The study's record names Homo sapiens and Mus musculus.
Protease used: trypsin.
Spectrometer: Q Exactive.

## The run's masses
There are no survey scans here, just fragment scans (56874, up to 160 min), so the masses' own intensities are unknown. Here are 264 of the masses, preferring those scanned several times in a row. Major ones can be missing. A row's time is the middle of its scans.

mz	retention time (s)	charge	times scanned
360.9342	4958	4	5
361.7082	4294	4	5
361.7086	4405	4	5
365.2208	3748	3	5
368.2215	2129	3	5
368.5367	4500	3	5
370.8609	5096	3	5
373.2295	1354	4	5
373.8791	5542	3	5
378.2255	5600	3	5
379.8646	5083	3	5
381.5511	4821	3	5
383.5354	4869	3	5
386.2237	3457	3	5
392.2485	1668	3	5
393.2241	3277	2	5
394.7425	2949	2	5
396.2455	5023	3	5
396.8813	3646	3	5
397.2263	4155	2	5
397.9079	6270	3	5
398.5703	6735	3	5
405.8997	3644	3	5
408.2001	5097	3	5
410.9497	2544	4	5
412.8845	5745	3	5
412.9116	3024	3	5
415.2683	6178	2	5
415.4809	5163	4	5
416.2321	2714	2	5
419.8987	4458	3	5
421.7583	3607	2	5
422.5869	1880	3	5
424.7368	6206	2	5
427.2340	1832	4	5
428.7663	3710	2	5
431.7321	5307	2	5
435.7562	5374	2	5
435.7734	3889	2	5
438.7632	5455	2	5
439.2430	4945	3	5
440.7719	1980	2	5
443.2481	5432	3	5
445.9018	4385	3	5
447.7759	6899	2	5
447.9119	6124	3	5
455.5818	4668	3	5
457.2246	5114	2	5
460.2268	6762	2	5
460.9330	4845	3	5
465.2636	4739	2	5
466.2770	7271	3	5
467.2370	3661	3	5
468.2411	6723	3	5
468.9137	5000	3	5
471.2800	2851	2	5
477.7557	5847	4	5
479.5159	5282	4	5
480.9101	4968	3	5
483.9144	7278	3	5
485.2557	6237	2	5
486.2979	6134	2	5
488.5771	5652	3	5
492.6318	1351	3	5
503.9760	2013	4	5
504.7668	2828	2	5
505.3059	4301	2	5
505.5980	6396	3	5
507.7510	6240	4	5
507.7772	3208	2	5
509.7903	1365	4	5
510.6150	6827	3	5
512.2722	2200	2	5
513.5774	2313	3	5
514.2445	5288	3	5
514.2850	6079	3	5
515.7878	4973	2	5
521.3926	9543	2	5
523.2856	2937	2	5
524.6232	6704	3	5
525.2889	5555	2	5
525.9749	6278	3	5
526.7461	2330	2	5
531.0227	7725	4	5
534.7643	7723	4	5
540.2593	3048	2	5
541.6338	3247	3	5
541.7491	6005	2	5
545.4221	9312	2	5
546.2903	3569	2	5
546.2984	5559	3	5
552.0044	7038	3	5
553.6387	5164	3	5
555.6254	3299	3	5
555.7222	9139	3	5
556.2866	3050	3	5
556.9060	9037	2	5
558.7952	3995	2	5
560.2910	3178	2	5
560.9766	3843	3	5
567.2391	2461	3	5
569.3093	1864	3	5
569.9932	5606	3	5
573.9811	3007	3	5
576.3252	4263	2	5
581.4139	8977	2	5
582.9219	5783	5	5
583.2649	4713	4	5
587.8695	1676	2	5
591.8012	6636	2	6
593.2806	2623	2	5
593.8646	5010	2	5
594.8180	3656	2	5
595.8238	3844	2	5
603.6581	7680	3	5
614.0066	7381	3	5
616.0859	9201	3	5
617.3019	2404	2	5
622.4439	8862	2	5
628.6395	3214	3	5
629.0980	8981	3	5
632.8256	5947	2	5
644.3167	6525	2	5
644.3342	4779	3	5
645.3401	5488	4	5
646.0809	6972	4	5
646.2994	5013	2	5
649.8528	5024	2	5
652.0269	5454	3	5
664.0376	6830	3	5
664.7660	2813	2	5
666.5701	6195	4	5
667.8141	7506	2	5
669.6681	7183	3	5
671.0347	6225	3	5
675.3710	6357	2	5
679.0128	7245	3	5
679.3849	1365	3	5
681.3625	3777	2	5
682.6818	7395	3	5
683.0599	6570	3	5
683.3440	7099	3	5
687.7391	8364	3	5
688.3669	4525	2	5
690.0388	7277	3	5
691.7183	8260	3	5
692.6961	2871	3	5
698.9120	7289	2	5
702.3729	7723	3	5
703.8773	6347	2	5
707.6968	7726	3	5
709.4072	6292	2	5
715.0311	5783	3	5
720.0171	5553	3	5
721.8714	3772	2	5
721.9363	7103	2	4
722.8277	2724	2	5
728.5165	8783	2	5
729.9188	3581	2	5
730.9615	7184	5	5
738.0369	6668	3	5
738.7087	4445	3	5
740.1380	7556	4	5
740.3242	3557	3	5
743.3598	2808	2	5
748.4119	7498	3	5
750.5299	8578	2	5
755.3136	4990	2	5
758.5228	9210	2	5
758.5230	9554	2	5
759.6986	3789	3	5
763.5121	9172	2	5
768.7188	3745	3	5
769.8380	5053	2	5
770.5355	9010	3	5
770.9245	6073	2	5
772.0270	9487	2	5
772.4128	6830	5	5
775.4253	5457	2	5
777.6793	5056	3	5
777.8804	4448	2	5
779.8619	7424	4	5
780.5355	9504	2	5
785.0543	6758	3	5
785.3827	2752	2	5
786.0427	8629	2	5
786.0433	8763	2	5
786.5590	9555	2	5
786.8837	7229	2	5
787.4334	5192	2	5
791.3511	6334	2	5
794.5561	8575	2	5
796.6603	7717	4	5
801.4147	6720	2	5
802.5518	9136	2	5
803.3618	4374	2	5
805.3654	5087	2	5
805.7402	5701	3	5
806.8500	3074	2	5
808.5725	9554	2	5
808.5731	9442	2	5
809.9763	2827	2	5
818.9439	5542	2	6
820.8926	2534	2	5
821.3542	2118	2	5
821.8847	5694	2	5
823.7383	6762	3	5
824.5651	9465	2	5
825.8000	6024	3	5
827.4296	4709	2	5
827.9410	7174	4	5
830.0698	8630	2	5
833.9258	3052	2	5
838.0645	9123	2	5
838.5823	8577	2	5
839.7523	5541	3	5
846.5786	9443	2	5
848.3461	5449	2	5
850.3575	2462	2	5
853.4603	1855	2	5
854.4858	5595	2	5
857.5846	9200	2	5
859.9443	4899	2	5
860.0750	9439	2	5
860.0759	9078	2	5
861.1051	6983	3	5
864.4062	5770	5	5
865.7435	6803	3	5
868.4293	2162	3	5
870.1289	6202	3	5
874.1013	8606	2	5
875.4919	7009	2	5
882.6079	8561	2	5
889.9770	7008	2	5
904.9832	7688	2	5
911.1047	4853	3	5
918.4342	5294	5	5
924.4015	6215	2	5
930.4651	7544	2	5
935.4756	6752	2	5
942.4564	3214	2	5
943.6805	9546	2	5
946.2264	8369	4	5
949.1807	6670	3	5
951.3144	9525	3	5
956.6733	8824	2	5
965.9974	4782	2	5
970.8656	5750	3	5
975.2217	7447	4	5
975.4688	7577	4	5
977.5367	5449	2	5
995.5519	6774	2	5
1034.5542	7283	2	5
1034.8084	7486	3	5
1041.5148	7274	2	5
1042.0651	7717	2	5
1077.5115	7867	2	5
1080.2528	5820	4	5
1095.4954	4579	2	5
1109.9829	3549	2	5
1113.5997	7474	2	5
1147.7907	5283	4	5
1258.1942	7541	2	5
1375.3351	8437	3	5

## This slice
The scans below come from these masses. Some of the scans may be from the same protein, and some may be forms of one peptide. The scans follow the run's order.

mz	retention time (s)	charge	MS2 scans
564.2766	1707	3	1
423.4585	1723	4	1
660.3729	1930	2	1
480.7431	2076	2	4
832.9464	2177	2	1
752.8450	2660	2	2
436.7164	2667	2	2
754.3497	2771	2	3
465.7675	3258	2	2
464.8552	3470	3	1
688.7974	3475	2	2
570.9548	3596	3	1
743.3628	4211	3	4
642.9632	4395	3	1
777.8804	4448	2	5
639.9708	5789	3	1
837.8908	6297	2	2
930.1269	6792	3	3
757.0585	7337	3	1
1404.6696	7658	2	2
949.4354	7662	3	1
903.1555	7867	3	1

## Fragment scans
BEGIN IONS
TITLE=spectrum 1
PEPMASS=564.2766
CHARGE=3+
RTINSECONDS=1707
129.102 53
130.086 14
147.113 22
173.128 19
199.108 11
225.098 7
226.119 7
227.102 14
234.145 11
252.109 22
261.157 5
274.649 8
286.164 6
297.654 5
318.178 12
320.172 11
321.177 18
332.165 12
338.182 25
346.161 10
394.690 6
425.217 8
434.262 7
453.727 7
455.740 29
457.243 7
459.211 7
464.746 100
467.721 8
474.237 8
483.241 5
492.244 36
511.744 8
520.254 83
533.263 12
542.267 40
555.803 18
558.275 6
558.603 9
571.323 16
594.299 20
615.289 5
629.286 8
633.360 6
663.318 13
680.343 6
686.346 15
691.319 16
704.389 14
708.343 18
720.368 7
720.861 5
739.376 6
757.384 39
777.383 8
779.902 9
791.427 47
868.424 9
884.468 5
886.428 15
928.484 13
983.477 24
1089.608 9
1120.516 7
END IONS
Candidates, best first:
1. HNKVDNPEADHLSSK [0.99]
Explained peaks:
y1-H2O 129.102
y1-NH3 130.086
y1 147.113
y2 234.145
b2 252.109
y5 2+ 286.164
b5 2+ 297.654
y3 321.177
b6-NH3 2+ 346.161
b7-NH3 2+ 394.690
y4 434.262
internal-NKVD 457.243
b8-NH3 2+ 459.211
b8 2+ 467.721
y9-H2O 2+ 483.241
y9 2+ 492.244
parent-H2O 3+ 558.275
parent-NH3 3+ 558.603
y5 571.323
b5 594.299
b11 2+ 629.286
y6 686.346
b6-NH3 691.319
b6 708.343
y7-H2O 739.376
y7 757.384
y14 2+ 777.383
y8-H2O 868.424
y8 886.428
y9 983.477
Likely co-fragmented peptide: SLHSATTIGNK [z=2] - y2 261.157, y3 318.178, b3 338.182, b4 425.217, y6 633.360, y8 791.427, y9 928.484

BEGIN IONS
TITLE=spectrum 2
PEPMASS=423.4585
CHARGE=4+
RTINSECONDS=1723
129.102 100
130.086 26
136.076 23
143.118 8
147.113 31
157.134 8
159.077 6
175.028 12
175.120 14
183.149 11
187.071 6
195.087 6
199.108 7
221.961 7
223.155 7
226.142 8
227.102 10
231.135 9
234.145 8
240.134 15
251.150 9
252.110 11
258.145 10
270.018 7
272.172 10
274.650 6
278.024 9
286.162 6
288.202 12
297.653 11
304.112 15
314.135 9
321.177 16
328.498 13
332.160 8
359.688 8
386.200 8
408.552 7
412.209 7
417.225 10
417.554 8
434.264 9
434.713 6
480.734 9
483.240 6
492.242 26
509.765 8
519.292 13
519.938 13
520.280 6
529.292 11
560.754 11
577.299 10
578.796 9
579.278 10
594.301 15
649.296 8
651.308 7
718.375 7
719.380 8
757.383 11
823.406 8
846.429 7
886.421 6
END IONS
Same neutral mass as scan 1, in a different charge state and at about the same time. Recurring here: that scan's y1, y2, y3, y4, y5 2+, y7, y8 and y9 2+.
Candidates, best first:
1. HNKVDNPEADHLSSK [0.99]
Explained peaks:
y1-H2O 129.102
y1-NH3 130.086
y1 147.113
b4-H2O 2+ 231.135
y2 234.145
b2 252.110
y5 2+ 286.162
b5 2+ 297.653
y3 321.177
y9 3+ 328.498
y4 434.264
y8-H2O 2+ 434.713
y9-H2O 2+ 483.240
y9 2+ 492.242
b10 2+ 560.754
b5 594.301
y7 757.383
y8 886.421

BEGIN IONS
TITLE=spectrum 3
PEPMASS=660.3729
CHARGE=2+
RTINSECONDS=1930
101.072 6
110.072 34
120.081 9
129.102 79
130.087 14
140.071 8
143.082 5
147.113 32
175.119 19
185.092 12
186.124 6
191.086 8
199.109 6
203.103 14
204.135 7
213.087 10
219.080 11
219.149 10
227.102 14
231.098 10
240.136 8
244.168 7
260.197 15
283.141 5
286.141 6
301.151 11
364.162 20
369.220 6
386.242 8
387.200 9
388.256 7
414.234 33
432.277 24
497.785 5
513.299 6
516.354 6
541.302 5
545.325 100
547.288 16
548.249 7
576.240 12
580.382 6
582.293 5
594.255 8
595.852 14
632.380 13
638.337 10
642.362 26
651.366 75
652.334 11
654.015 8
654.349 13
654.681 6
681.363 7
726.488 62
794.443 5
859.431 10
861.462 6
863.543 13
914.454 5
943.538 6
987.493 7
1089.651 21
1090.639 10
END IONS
Candidates, best first:
1. ETPEHPLKQIK [0.50]
2. ETPEHPLKQLK [0.50]
Explained peaks, taking the likeliest candidate:
imm(Q) 101.072
imm(H) 110.072
y1-H2O 129.102
y1-NH3 130.087
y1 147.113
internal-TP 199.109
a2 203.103
b2-H2O 213.087
internal-PE 227.102
b2 231.098
y2 260.197
internal-PEH 364.162
y3 388.256
y7 2+ 432.277
y4 516.354
y9 2+ 545.325
b5-H2O 576.240
internal-PLKQI 580.382
b5 594.255
y10 2+ 595.852
parent-H2O 2+ 651.366
y6 726.488
y7 863.543
y9 1089.651

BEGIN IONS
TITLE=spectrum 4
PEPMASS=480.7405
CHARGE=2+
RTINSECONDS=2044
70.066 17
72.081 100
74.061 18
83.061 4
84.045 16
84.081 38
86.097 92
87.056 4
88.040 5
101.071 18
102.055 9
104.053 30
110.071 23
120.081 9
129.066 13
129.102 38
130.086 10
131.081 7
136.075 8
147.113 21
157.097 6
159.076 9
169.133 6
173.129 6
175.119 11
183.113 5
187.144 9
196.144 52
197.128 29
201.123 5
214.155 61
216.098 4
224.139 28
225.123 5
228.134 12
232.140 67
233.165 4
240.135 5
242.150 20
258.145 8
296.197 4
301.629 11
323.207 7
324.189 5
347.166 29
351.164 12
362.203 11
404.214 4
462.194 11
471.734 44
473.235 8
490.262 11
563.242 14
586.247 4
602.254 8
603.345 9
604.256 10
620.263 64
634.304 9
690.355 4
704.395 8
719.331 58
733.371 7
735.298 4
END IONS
Candidates, best first:
1. QLEEWQK [0.30]
Explained peaks:
imm(E-H2O) 84.045
imm(K-NH3) 84.081
imm(L/I) 86.097
a1 101.071
imm(E) 102.055
y1-H2O 129.102
y1-NH3 130.086
y1 147.113
a2 214.155
b2-H2O 224.139
b2-NH3 225.123
b2 242.150
y2-NH3 258.145
y5-H2O 2+ 351.164
parent-H2O 2+ 471.734
y5 719.331

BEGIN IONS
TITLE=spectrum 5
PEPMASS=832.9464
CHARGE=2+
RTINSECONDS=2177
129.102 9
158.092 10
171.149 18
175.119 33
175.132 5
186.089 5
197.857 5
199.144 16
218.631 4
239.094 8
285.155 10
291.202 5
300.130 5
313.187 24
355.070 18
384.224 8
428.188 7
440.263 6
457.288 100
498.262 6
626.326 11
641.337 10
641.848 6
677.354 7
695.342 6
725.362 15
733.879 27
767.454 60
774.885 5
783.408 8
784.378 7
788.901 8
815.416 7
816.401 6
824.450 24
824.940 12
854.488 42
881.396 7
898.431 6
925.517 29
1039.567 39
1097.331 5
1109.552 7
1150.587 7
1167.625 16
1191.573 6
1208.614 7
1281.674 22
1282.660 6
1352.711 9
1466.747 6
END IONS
Candidates, best first:
1. VVNANQNASPNVPGKR [0.99]
Explained peaks:
y1-NH3 158.092
a2 171.149
y1 175.119
internal-NA 186.089
b2 199.144
internal-VNA 285.155
internal-NAN 300.130
b3 313.187
b4 384.224
internal-NANQ 428.188
y4-NH3 440.263
y4 457.288
b5 498.262
b6 626.326
y12 2+ 641.337
y14-NH3 2+ 725.362
y14 2+ 733.879
y7 767.454
y15 2+ 783.408
y8 854.488
b9 898.431
y9 925.517
y10 1039.567
y11-NH3 1150.587
y11 1167.625
b12-NH3 1191.573
b12 1208.614
y12 1281.674
y13 1352.711
y14 1466.747

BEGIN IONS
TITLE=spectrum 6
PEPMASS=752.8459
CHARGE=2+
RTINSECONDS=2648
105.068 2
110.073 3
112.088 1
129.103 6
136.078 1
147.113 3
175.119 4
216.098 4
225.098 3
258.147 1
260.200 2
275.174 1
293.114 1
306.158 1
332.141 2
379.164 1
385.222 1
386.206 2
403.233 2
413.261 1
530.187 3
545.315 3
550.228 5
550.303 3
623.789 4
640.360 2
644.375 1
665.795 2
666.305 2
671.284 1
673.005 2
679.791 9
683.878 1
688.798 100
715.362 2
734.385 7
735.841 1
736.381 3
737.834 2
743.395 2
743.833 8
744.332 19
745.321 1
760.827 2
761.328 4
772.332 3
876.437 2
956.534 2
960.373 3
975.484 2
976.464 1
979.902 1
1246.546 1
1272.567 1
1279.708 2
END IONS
Candidates, best first:
1. SQYEVMAEQNRK plus a sodium ion in place of a proton (+21.982 Da), site not determined [0.90]
Explained peaks:
imm(R-NH3) 112.088
y1-H2O 129.103
imm(Y) 136.078
y1 147.113
b2 216.098
b3 379.164
b4 530.187
y4 545.315
b11-NH3 2+ 671.284
b11 2+ 679.791
parent-H2O 2+ 743.833
parent-NH3 2+ 744.332
y7 876.437
b8 960.373
y10-NH3 1272.567

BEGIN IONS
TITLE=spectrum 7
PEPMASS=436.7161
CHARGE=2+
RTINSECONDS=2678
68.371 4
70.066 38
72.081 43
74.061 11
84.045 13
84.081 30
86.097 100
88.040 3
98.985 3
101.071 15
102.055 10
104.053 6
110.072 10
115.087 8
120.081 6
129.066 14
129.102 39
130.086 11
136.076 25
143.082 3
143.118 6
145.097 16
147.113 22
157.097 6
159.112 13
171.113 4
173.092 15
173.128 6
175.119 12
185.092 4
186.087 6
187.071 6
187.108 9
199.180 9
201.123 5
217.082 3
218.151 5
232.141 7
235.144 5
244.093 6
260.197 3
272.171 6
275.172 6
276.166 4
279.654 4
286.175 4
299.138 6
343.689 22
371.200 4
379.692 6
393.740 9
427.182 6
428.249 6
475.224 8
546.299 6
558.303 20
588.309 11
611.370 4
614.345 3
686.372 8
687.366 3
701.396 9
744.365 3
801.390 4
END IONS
Candidates, best first:
1. AGGEPWGAK [0.99]
Explained peaks:
imm(P) 70.066
imm(E-H2O) 84.045
imm(K-NH3) 84.081
a2 101.071
imm(E) 102.055
b2 129.066
y1-H2O 129.102
y1-NH3 130.086
y1 147.113
b3 186.087
y2-NH3 201.123
y2 218.151
internal-GGE 244.093
y3 275.172
y5 2+ 279.654
y5 558.303
y7 744.365
y8 801.390

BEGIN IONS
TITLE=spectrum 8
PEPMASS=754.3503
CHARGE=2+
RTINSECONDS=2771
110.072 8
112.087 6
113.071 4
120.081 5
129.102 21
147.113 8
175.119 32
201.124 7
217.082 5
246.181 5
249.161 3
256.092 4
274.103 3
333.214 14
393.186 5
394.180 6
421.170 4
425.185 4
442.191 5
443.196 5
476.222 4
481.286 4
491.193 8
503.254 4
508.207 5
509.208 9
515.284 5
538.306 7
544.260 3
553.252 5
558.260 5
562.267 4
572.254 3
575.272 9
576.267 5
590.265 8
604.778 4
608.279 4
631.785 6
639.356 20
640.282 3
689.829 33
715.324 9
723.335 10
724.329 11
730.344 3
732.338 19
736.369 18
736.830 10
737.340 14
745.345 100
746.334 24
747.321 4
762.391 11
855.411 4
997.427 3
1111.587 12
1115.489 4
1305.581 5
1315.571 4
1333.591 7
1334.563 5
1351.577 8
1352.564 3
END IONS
Candidates, best first: no reliable match

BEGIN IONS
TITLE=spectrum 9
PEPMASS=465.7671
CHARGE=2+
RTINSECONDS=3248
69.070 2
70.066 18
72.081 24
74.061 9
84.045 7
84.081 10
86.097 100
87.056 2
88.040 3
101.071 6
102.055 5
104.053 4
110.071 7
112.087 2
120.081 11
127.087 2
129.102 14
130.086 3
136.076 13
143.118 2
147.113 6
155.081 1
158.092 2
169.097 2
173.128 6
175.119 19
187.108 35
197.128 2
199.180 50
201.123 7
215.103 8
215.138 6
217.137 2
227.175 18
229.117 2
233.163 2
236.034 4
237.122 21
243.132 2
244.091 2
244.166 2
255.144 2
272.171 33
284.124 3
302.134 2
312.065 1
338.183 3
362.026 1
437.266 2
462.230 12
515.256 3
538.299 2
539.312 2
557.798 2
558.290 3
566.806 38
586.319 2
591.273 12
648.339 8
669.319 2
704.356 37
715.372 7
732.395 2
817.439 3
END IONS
Candidates, best first:
1. IILEGTER [0.90]
2. ILIEEWK [0.10]
Explained peaks, taking the likeliest candidate:
imm(T) 74.061
imm(E-H2O) 84.045
imm(L/I) 86.097
imm(E) 102.055
imm(R-NH3) 112.087
y1-NH3 158.092
y1 175.119
a2 199.180
internal-LE-CO 215.138
b2 227.175
internal-LE 243.132
y4 462.230
y5 591.273
y6 704.356
y7 817.439

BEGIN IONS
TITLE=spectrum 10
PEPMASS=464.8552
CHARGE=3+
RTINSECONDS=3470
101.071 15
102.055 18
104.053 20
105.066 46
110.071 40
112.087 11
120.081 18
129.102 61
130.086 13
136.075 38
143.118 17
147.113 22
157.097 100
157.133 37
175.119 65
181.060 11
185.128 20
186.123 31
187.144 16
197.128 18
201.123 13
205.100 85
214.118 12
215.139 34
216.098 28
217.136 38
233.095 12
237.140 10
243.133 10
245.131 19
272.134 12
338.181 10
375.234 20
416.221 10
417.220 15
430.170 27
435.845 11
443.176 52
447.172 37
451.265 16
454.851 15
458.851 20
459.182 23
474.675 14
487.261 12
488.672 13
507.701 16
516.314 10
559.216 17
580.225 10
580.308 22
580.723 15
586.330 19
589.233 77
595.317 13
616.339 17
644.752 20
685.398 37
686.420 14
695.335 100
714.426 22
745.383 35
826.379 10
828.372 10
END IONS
Candidates, best first: unidentified

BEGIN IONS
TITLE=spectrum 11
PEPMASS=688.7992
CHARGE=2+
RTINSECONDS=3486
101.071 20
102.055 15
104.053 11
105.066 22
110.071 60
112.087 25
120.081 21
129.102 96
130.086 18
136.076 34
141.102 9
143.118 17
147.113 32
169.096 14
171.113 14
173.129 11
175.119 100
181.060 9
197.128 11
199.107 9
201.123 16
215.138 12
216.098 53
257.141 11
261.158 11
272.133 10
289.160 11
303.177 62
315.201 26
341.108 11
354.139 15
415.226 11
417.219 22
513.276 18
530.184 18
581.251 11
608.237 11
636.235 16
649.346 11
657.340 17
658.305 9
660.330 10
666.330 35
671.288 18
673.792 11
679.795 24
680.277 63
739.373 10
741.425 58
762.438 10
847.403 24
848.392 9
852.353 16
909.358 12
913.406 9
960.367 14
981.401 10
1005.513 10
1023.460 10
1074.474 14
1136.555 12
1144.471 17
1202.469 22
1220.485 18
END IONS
Candidates, best first: no confident match

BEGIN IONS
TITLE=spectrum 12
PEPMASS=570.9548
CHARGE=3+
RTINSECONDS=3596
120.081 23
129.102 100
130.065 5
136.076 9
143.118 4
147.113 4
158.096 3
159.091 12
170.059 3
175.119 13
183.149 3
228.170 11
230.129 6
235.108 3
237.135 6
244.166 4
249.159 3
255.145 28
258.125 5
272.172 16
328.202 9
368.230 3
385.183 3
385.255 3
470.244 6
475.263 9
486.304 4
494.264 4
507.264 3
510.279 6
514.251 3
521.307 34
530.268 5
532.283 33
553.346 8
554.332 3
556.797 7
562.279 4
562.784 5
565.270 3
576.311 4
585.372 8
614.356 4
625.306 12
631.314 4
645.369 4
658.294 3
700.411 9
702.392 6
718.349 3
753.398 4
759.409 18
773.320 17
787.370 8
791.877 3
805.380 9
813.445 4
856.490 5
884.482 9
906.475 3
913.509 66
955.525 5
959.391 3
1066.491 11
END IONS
Candidates, best first:
1. RQSSATSSFGGLGGGSVR [0.99]
Explained peaks:
imm(F) 120.081
y1 175.119
y5 475.263
b5 530.268
y6 532.283
b6 631.314
y7 645.369
y8 702.392
b7 718.349
y9 759.409
b8-H2O 787.370
b8 805.380
y10 906.475
b11 1066.491

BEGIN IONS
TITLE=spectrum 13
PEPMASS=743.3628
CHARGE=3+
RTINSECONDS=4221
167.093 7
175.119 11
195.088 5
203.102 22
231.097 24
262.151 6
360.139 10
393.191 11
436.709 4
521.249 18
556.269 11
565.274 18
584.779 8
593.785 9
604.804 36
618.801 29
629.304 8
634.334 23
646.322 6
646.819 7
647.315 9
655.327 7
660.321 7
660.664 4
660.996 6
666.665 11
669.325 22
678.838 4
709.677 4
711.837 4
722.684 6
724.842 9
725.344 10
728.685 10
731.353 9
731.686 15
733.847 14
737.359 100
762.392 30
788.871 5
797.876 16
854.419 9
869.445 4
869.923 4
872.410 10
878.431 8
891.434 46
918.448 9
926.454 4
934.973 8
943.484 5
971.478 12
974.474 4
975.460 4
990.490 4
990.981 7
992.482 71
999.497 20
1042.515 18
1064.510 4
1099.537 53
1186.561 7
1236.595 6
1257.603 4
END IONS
Candidates, best first:
1. TEELNREVAGHTEQLQMSR [0.99]
Explained peaks:
internal-GH-CO 167.093
y1 175.119
internal-GH 195.088
a2 203.102
b2 231.097
y2 262.151
b3 360.139
y3 393.191
b7 2+ 436.709
y4 521.249
y9-H2O 2+ 556.269
y9 2+ 565.274
y10-H2O 2+ 584.779
y10 2+ 593.785
b11 2+ 618.801
y11 2+ 629.304
y5 634.334
b12-H2O 2+ 660.321
y17 3+ 666.665
b12 2+ 669.325
y12 2+ 678.838
y18 3+ 709.677
b13-H2O 2+ 724.842
b13-H2O 2+ isotope 725.344
b13 2+ 733.847
parent-H2O 3+ 737.359
y6 762.392
b14-H2O 2+ 788.871
b14 2+ 797.876
b15 2+ 854.419
y15-NH3 2+ 869.923
b7 872.410
y15 2+ 878.431
y7 891.434
b16 2+ 918.448
y16-NH3 2+ 926.454
y16 2+ 934.973
a8 943.484
b8 971.478
y8-H2O 974.474
y8-NH3 975.460
y17-H2O 2+ 990.490
y17-NH3 2+ 990.981
y8 992.482
y17 2+ 999.497
b9 1042.515
b10 1099.537
y10 1186.561
b11 1236.595
y11 1257.603

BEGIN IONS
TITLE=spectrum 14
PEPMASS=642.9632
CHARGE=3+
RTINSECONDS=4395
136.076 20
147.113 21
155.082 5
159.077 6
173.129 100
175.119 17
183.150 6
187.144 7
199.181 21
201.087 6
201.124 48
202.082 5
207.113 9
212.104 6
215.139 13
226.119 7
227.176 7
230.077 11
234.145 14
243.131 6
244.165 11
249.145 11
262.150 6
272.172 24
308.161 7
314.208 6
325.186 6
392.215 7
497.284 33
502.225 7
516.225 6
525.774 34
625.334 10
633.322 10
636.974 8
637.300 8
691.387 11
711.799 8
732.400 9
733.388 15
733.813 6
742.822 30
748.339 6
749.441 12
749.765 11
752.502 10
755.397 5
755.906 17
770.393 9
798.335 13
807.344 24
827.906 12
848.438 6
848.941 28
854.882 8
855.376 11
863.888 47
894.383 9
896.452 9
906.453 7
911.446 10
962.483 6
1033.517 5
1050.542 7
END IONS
Candidates, best first:
1. SLLEGQEDHYNNLSASK plus a sodium ion in place of a proton (+21.982 Da), site not determined [0.90]
Explained peaks:
imm(Y) 136.076
y1 147.113
internal-SA 159.077
a2 173.129
internal-LL-CO 199.181
b2 201.124
internal-LL 227.176
y2 234.145
b3 314.208
y4 392.215
b9 2+ 516.225
b12 2+ 711.799
y7 733.388
y13-H2O 2+ 733.813
y13 2+ 742.822
y14-H2O 2+ 798.335
y14 2+ 807.344
y15-H2O 2+ 854.882
y15-NH3 2+ 855.376
y15 2+ 863.888
b8 894.383
y8 896.452
y9 1033.517

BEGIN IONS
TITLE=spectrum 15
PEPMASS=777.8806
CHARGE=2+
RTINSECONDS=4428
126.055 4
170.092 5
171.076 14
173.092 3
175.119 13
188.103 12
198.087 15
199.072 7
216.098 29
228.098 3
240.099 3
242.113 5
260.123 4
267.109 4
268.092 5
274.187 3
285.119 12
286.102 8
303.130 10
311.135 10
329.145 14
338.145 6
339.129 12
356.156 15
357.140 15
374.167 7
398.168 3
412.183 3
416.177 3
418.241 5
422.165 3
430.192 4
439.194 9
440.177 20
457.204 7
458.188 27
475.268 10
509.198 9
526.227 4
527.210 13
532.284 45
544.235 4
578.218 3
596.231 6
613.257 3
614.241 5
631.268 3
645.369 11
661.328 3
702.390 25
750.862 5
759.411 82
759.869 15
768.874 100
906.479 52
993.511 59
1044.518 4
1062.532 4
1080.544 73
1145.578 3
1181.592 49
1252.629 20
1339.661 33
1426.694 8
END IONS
Relative to scan 12, the neutral mass is about 156.10 Da lighter. The peaks in common include that scan's y1, y6, y7, y8, y9 and y10. Shifted by that mass: scan 12's b5 to 374.167 (b4 here).
Candidates, best first:
1. QSSATSSFGGLGGGSVR [0.99]
Explained peaks:
internal-AT 173.092
y1 175.119
a2 188.103
b2-H2O 198.087
b2-NH3 199.072
b2 216.098
internal-SAT-H2O 242.113
internal-SAT 260.123
y2 274.187
b3-H2O 285.119
b3-NH3 286.102
b3 303.130
b4-H2O 356.156
b4-NH3 357.140
b4 374.167
y4 418.241
b5-H2O 457.204
b5-NH3 458.188
y6 532.284
b6-H2O 544.235
b7-H2O 631.268
y7 645.369
y15-H2O 2+ 661.328
y8 702.390
y9 759.411
parent-H2O 2+ 768.874
y10 906.479
y11 993.511
y12-H2O 1062.532
y12 1080.544
y13 1181.592
y14 1252.629
y15 1339.661
y16 1426.694

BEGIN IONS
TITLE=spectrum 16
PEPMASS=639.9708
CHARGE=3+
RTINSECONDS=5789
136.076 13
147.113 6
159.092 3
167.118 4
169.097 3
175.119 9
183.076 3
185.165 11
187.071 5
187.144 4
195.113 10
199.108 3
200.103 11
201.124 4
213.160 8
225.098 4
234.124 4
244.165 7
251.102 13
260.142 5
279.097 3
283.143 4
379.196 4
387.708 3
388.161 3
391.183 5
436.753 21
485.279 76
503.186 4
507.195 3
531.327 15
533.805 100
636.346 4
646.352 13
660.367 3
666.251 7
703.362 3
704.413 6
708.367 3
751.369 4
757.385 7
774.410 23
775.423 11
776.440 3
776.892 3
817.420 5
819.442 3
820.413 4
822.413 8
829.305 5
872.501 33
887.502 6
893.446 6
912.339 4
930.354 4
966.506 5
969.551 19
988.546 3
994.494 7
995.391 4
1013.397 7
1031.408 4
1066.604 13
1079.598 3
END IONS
Candidates, best first:
1. DYSHYYTTIQDLRDK [0.99]
Explained peaks:
imm(Y) 136.076
y1 147.113
a2 251.102
b2 279.097
y6-NH3 2+ 379.196
y6 2+ 387.708
internal-YSH 388.161
b4 503.186
b8-H2O 2+ 507.195
y4 531.327
y5 646.352
b5 666.251
y11 2+ 708.367
y6-NH3 757.385
y6 774.410
y12 2+ 776.892
y13 2+ 820.413
b6 829.305
y7 887.502
b7-H2O 912.339
b7 930.354
y8 988.546
b8-H2O 1013.397
b8 1031.408
Likely co-fragmented peptide: VLPPPAGYVPIR [z=2] - y1 175.119, b2 213.160, y6 704.413, y8 872.501, y9 969.551, y10 1066.604

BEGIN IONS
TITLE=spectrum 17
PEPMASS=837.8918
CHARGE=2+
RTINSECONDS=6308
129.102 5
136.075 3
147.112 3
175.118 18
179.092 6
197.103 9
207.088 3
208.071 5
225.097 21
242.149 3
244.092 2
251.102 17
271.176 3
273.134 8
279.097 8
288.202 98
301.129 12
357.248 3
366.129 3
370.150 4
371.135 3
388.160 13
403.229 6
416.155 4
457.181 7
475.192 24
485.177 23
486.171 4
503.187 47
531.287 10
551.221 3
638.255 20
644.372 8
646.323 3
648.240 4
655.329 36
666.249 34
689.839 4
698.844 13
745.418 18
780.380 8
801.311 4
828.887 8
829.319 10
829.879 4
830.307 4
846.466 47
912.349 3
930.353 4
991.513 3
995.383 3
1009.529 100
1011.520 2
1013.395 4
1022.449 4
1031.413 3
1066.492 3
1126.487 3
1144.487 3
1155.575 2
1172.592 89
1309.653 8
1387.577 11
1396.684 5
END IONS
Against scan 16, the neutral mass is about 243.12 Da lighter. Recurring here: scan 16's b2, b4, b5, b6, b7 and b8. Shifted by that mass: that scan's y4 to 288.202 (y2 here), y5 to 403.229 (y3 here), y6 to 531.287 (y4 here), y7 to 644.372 (y5 here), y8 to 745.418 (y6 here).
Candidates, best first:
1. DYSHYYTTIQDLR [0.99]
Explained peaks:
imm(Y) 136.075
y1 175.118
internal-SH-CO 197.103
internal-SH-H2O 207.088
internal-SH 225.097
internal-IQ 242.149
internal-QD 244.092
a2 251.102
y2-NH3 271.176
internal-HY-CO 273.134
b2 279.097
y2 288.202
internal-HY 301.129
b3 366.129
internal-YSH-H2O 370.150
internal-YSH 388.160
y3 403.229
a4 475.192
b4-H2O 485.177
b4 503.187
y4 531.287
internal-YSHY 551.221
a5 638.255
y5 644.372
y10-H2O 2+ 646.323
b5-H2O 648.240
y10 2+ 655.329
b5 666.249
y11-H2O 2+ 689.839
y11 2+ 698.844
y6 745.418
y12 2+ 780.380
parent-H2O 2+ 828.887
b6 829.319
y7 846.466
b7-H2O 912.349
b7 930.353
y8-H2O 991.513
y8 1009.529
b8-H2O 1013.395
b8 1031.413
b9-H2O 1126.487
b9 1144.487
y9-NH3 1155.575
y9 1172.592
y10 1309.653
b11 1387.577
y11 1396.684

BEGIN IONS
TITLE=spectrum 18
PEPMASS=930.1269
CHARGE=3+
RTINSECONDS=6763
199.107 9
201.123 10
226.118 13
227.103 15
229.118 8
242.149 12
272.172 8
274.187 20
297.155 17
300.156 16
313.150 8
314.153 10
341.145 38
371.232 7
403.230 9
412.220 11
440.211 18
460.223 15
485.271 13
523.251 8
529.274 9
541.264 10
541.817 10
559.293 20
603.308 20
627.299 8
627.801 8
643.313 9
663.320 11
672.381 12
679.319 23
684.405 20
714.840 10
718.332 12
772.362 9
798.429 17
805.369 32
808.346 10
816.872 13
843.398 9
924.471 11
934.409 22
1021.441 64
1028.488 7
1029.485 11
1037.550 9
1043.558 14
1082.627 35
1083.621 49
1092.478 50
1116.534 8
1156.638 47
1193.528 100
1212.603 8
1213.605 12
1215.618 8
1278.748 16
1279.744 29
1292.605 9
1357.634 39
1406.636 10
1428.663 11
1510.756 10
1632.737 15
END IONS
Candidates, best first:
1. MSLQVIKENLPENVTASESDAEVER [0.99]
Explained peaks:
internal-PE-CO 199.107
internal-SL 201.123
internal-PE 227.103
internal-EV 229.118
internal-LQ 242.149
internal-AEV 300.156
b3-H2O 314.153
internal-PEN 341.145
internal-IKE 371.232
y3 403.230
internal-PENV 440.211
b4 460.223
internal-IKEN 485.271
internal-PENVT 541.264
b5 559.293
y5 603.308
b6 672.381
y6 718.332
b14 2+ 798.429
y7 805.369
y15-NH3 2+ 808.346
y15 2+ 816.872
y8 934.409
y9 1021.441
b9 1043.558
y10 1092.478
b10 1156.638
y11 1193.528
y12 1292.605
y13 1406.636
y15 1632.737
Likely co-fragmented peptide: EMTLLSSQSSSLVAPSGSVSAENPEQR [z=3] - y4 529.274, y5 643.313, y6 772.362, y7 843.398, y10 1116.534, y13 1357.634, y14 1428.663

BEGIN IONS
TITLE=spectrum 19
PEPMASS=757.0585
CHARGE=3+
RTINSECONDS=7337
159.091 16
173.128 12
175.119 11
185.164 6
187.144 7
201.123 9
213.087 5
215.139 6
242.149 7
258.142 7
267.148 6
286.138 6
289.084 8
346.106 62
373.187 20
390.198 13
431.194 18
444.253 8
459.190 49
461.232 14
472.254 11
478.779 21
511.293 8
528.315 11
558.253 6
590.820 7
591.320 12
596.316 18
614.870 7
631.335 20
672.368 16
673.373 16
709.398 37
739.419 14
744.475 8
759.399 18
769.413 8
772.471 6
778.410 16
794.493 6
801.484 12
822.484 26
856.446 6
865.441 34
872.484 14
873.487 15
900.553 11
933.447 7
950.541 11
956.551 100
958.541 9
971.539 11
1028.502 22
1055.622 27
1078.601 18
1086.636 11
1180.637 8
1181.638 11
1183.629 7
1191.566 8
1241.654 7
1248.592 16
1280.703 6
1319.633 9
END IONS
Candidates, best first:
1. LRNPDLIQAGYYSFGLANEK [0.99]
Explained peaks:
internal-GLA 242.149
y2-H2O 258.142
y3 390.198
y4 461.232
b9 2+ 511.293
b5 596.316
y6 631.335
b6 709.398
y7 778.410
a7 794.493
b7 822.484
y8 865.441
b8 950.541
y9 1028.502
b10 1078.601
y10 1191.566
b11 1241.654
y11 1248.592
y12 1319.633

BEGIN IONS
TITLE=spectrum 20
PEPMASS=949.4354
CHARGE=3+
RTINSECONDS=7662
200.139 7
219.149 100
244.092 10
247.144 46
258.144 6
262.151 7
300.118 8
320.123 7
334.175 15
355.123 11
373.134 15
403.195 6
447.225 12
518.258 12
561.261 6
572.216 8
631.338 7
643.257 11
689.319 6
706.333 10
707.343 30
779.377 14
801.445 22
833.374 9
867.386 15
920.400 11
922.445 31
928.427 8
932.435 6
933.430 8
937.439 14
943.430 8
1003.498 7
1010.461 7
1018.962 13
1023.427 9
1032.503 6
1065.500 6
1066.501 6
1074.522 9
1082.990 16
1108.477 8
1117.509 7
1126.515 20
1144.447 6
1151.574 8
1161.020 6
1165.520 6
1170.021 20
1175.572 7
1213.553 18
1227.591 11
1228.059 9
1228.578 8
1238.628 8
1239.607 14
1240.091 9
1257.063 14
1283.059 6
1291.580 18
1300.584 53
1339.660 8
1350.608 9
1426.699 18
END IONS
Candidates, best first: no peptide assigned

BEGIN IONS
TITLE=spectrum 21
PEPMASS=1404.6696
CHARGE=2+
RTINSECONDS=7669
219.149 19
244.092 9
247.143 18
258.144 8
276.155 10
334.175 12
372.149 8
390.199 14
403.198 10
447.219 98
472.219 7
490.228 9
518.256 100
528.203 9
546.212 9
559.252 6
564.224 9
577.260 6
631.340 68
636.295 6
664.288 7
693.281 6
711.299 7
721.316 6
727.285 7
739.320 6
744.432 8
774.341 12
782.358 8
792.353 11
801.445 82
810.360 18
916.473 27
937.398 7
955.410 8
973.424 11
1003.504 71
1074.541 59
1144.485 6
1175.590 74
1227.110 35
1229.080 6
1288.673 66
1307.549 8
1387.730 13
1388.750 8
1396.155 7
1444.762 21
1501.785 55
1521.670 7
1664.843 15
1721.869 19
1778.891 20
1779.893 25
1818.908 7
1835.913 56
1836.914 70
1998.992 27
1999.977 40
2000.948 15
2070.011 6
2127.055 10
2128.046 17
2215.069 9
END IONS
Candidates, best first:
1. FVSSSSSGAYGGGYGGVLTASDGLLAGNEK [0.99]
Explained peaks:
a2 219.149
internal-NE 244.092
b2 247.143
y2-H2O 258.144
y2 276.155
b3 334.175
internal-AGNE 372.149
y3 390.199
b4-H2O 403.198
y4 447.219
b5-H2O 490.228
y5 518.256
b6-H2O 577.260
y6 631.340
b7-H2O 664.288
b8-H2O 721.316
b8 739.320
b9-H2O 792.353
y8 801.445
b9 810.360
y9 916.473
b10-H2O 955.410
b10 973.424
y10 1003.504
y11 1074.541
b13 1144.485
y12 1175.590
y27-H2O 2+ 1229.080
y13 1288.673
b14 1307.549
y14 1387.730
parent-NH3 2+ 1396.155
y15 1444.762
y16 1501.785
y17 1664.843
y18 1721.869
y19 1778.891
y19 isotope 1779.893
y20 1835.913
y20 isotope 1836.914
y22 2070.011

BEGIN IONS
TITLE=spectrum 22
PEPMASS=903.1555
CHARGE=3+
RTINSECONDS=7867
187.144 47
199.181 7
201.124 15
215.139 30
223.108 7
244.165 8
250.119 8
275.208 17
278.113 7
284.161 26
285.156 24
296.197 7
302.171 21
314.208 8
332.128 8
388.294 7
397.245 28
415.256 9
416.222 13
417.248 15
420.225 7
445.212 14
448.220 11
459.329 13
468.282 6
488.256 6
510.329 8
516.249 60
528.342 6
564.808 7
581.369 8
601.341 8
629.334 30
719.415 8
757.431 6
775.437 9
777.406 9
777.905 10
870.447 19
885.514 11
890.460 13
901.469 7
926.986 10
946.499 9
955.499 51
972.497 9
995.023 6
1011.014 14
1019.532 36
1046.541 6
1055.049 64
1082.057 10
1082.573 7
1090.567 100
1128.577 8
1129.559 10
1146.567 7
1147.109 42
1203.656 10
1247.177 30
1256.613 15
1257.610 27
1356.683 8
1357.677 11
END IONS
Candidates, best first:
1. TLSLLAAQGLWAQTSVLHREDLER [0.90]
Explained peaks:
a2 187.144
internal-LS 201.124
b2 215.139
b3-H2O 284.161
internal-LSL-H2O 296.197
b3 302.171
internal-LSL 314.208
b4-H2O 397.245
b4 415.256
y3 417.248
b5-H2O 510.329
b5 528.342
b6-H2O 581.369
y13 2+ 777.406
y13 2+ isotope 777.905
y14 2+ 870.447
y15 2+ 926.986
y16-H2O 2+ 946.499
y16 2+ 955.499
y17-NH3 2+ 1011.014
y17 2+ 1019.532
y18-NH3 2+ 1046.541
y18 2+ 1055.049
y19-NH3 2+ 1082.057
y19 2+ 1090.567
y20 2+ 1147.109
y21 2+ 1203.656
y22 2+ 1247.177

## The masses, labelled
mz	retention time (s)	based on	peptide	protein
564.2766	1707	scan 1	HNKVDNPEADHLSSK	MGA
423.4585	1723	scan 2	HNKVDNPEADHLSSK	MGA
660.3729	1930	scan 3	ETPEHPLKQIK (I or L uncertain)	CCAR2
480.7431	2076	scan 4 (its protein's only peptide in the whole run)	QLEEWQK (only a guess)	CKAP2L, if the peptide is right (rests on one peptide)
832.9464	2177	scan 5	VVNANQNASPNVPGKR	MGA
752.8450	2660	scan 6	SQYEVMAEQNRK + a sodium ion in place of a proton (+21.982 Da) (site open)	KRT19 (or a close relative)
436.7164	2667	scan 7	AGGEPWGAK	CCAR2
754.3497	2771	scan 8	unknown	-
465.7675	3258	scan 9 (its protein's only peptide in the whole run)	IILEGTER	C9orf72 (rests on one peptide)
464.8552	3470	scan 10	unknown	-
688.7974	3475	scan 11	unknown	-
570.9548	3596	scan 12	RQSSATSSFGGLGGGSVR	KRT19 (or a close relative)
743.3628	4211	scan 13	TEELNREVAGHTEQLQMSR	KRT19 (or a close relative)
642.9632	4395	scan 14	SLLEGQEDHYNNLSASK with a sodium ion in place of a proton (+21.982 Da); the site is not settled	KRT19 (or a close relative)
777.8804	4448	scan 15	QSSATSSFGGLGGGSVR	KRT19 (or a close relative)
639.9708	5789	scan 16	DYSHYYTTIQDLRDK	KRT19 (or a close relative)
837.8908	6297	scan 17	DYSHYYTTIQDLR	KRT19 (or a close relative)
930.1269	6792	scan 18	MSLQVIKENLPENVTASESDAEVER	NLRP2
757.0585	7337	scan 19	LRNPDLIQAGYYSFGLANEK	NLRP2
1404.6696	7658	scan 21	FVSSSSSGAYGGGYGGVLTASDGLLAGNEK	KRT19 (or a close relative)
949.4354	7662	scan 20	unknown	-
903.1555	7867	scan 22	TLSLLAAQGLWAQTSVLHREDLER	NLRP2

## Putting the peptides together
- Scans 1, 2 and 5: 2 peptides of MAX gene-associated protein (MGA, Q8IWI9). These scans cover residues 430-444 and 599-614 of its 3065 residues.
- Scans 3 and 7: 2 peptides of Cell cycle and apoptosis regulator protein 2 (CCAR2, Q8N163). These scans cover residues 207-215 and 337-347 of its 923 residues.
- Scans 6, 12, 13, 14, 15, 16, 17 and 21: 8 peptides of Keratin, type I cytoskeletal 19 (KRT19, P08727). These scans cover residues 7-24, 52-81, 126-140, 254-265, 275-293 and 382-398 of its 400 residues.
- Scans 18, 19 and 22: 3 peptides of NACHT, LRR and PYD domains-containing protein 2 (NLRP2, Q9NX02). These scans cover residues 449-472, 545-564 and 653-677 of its 1062 residues.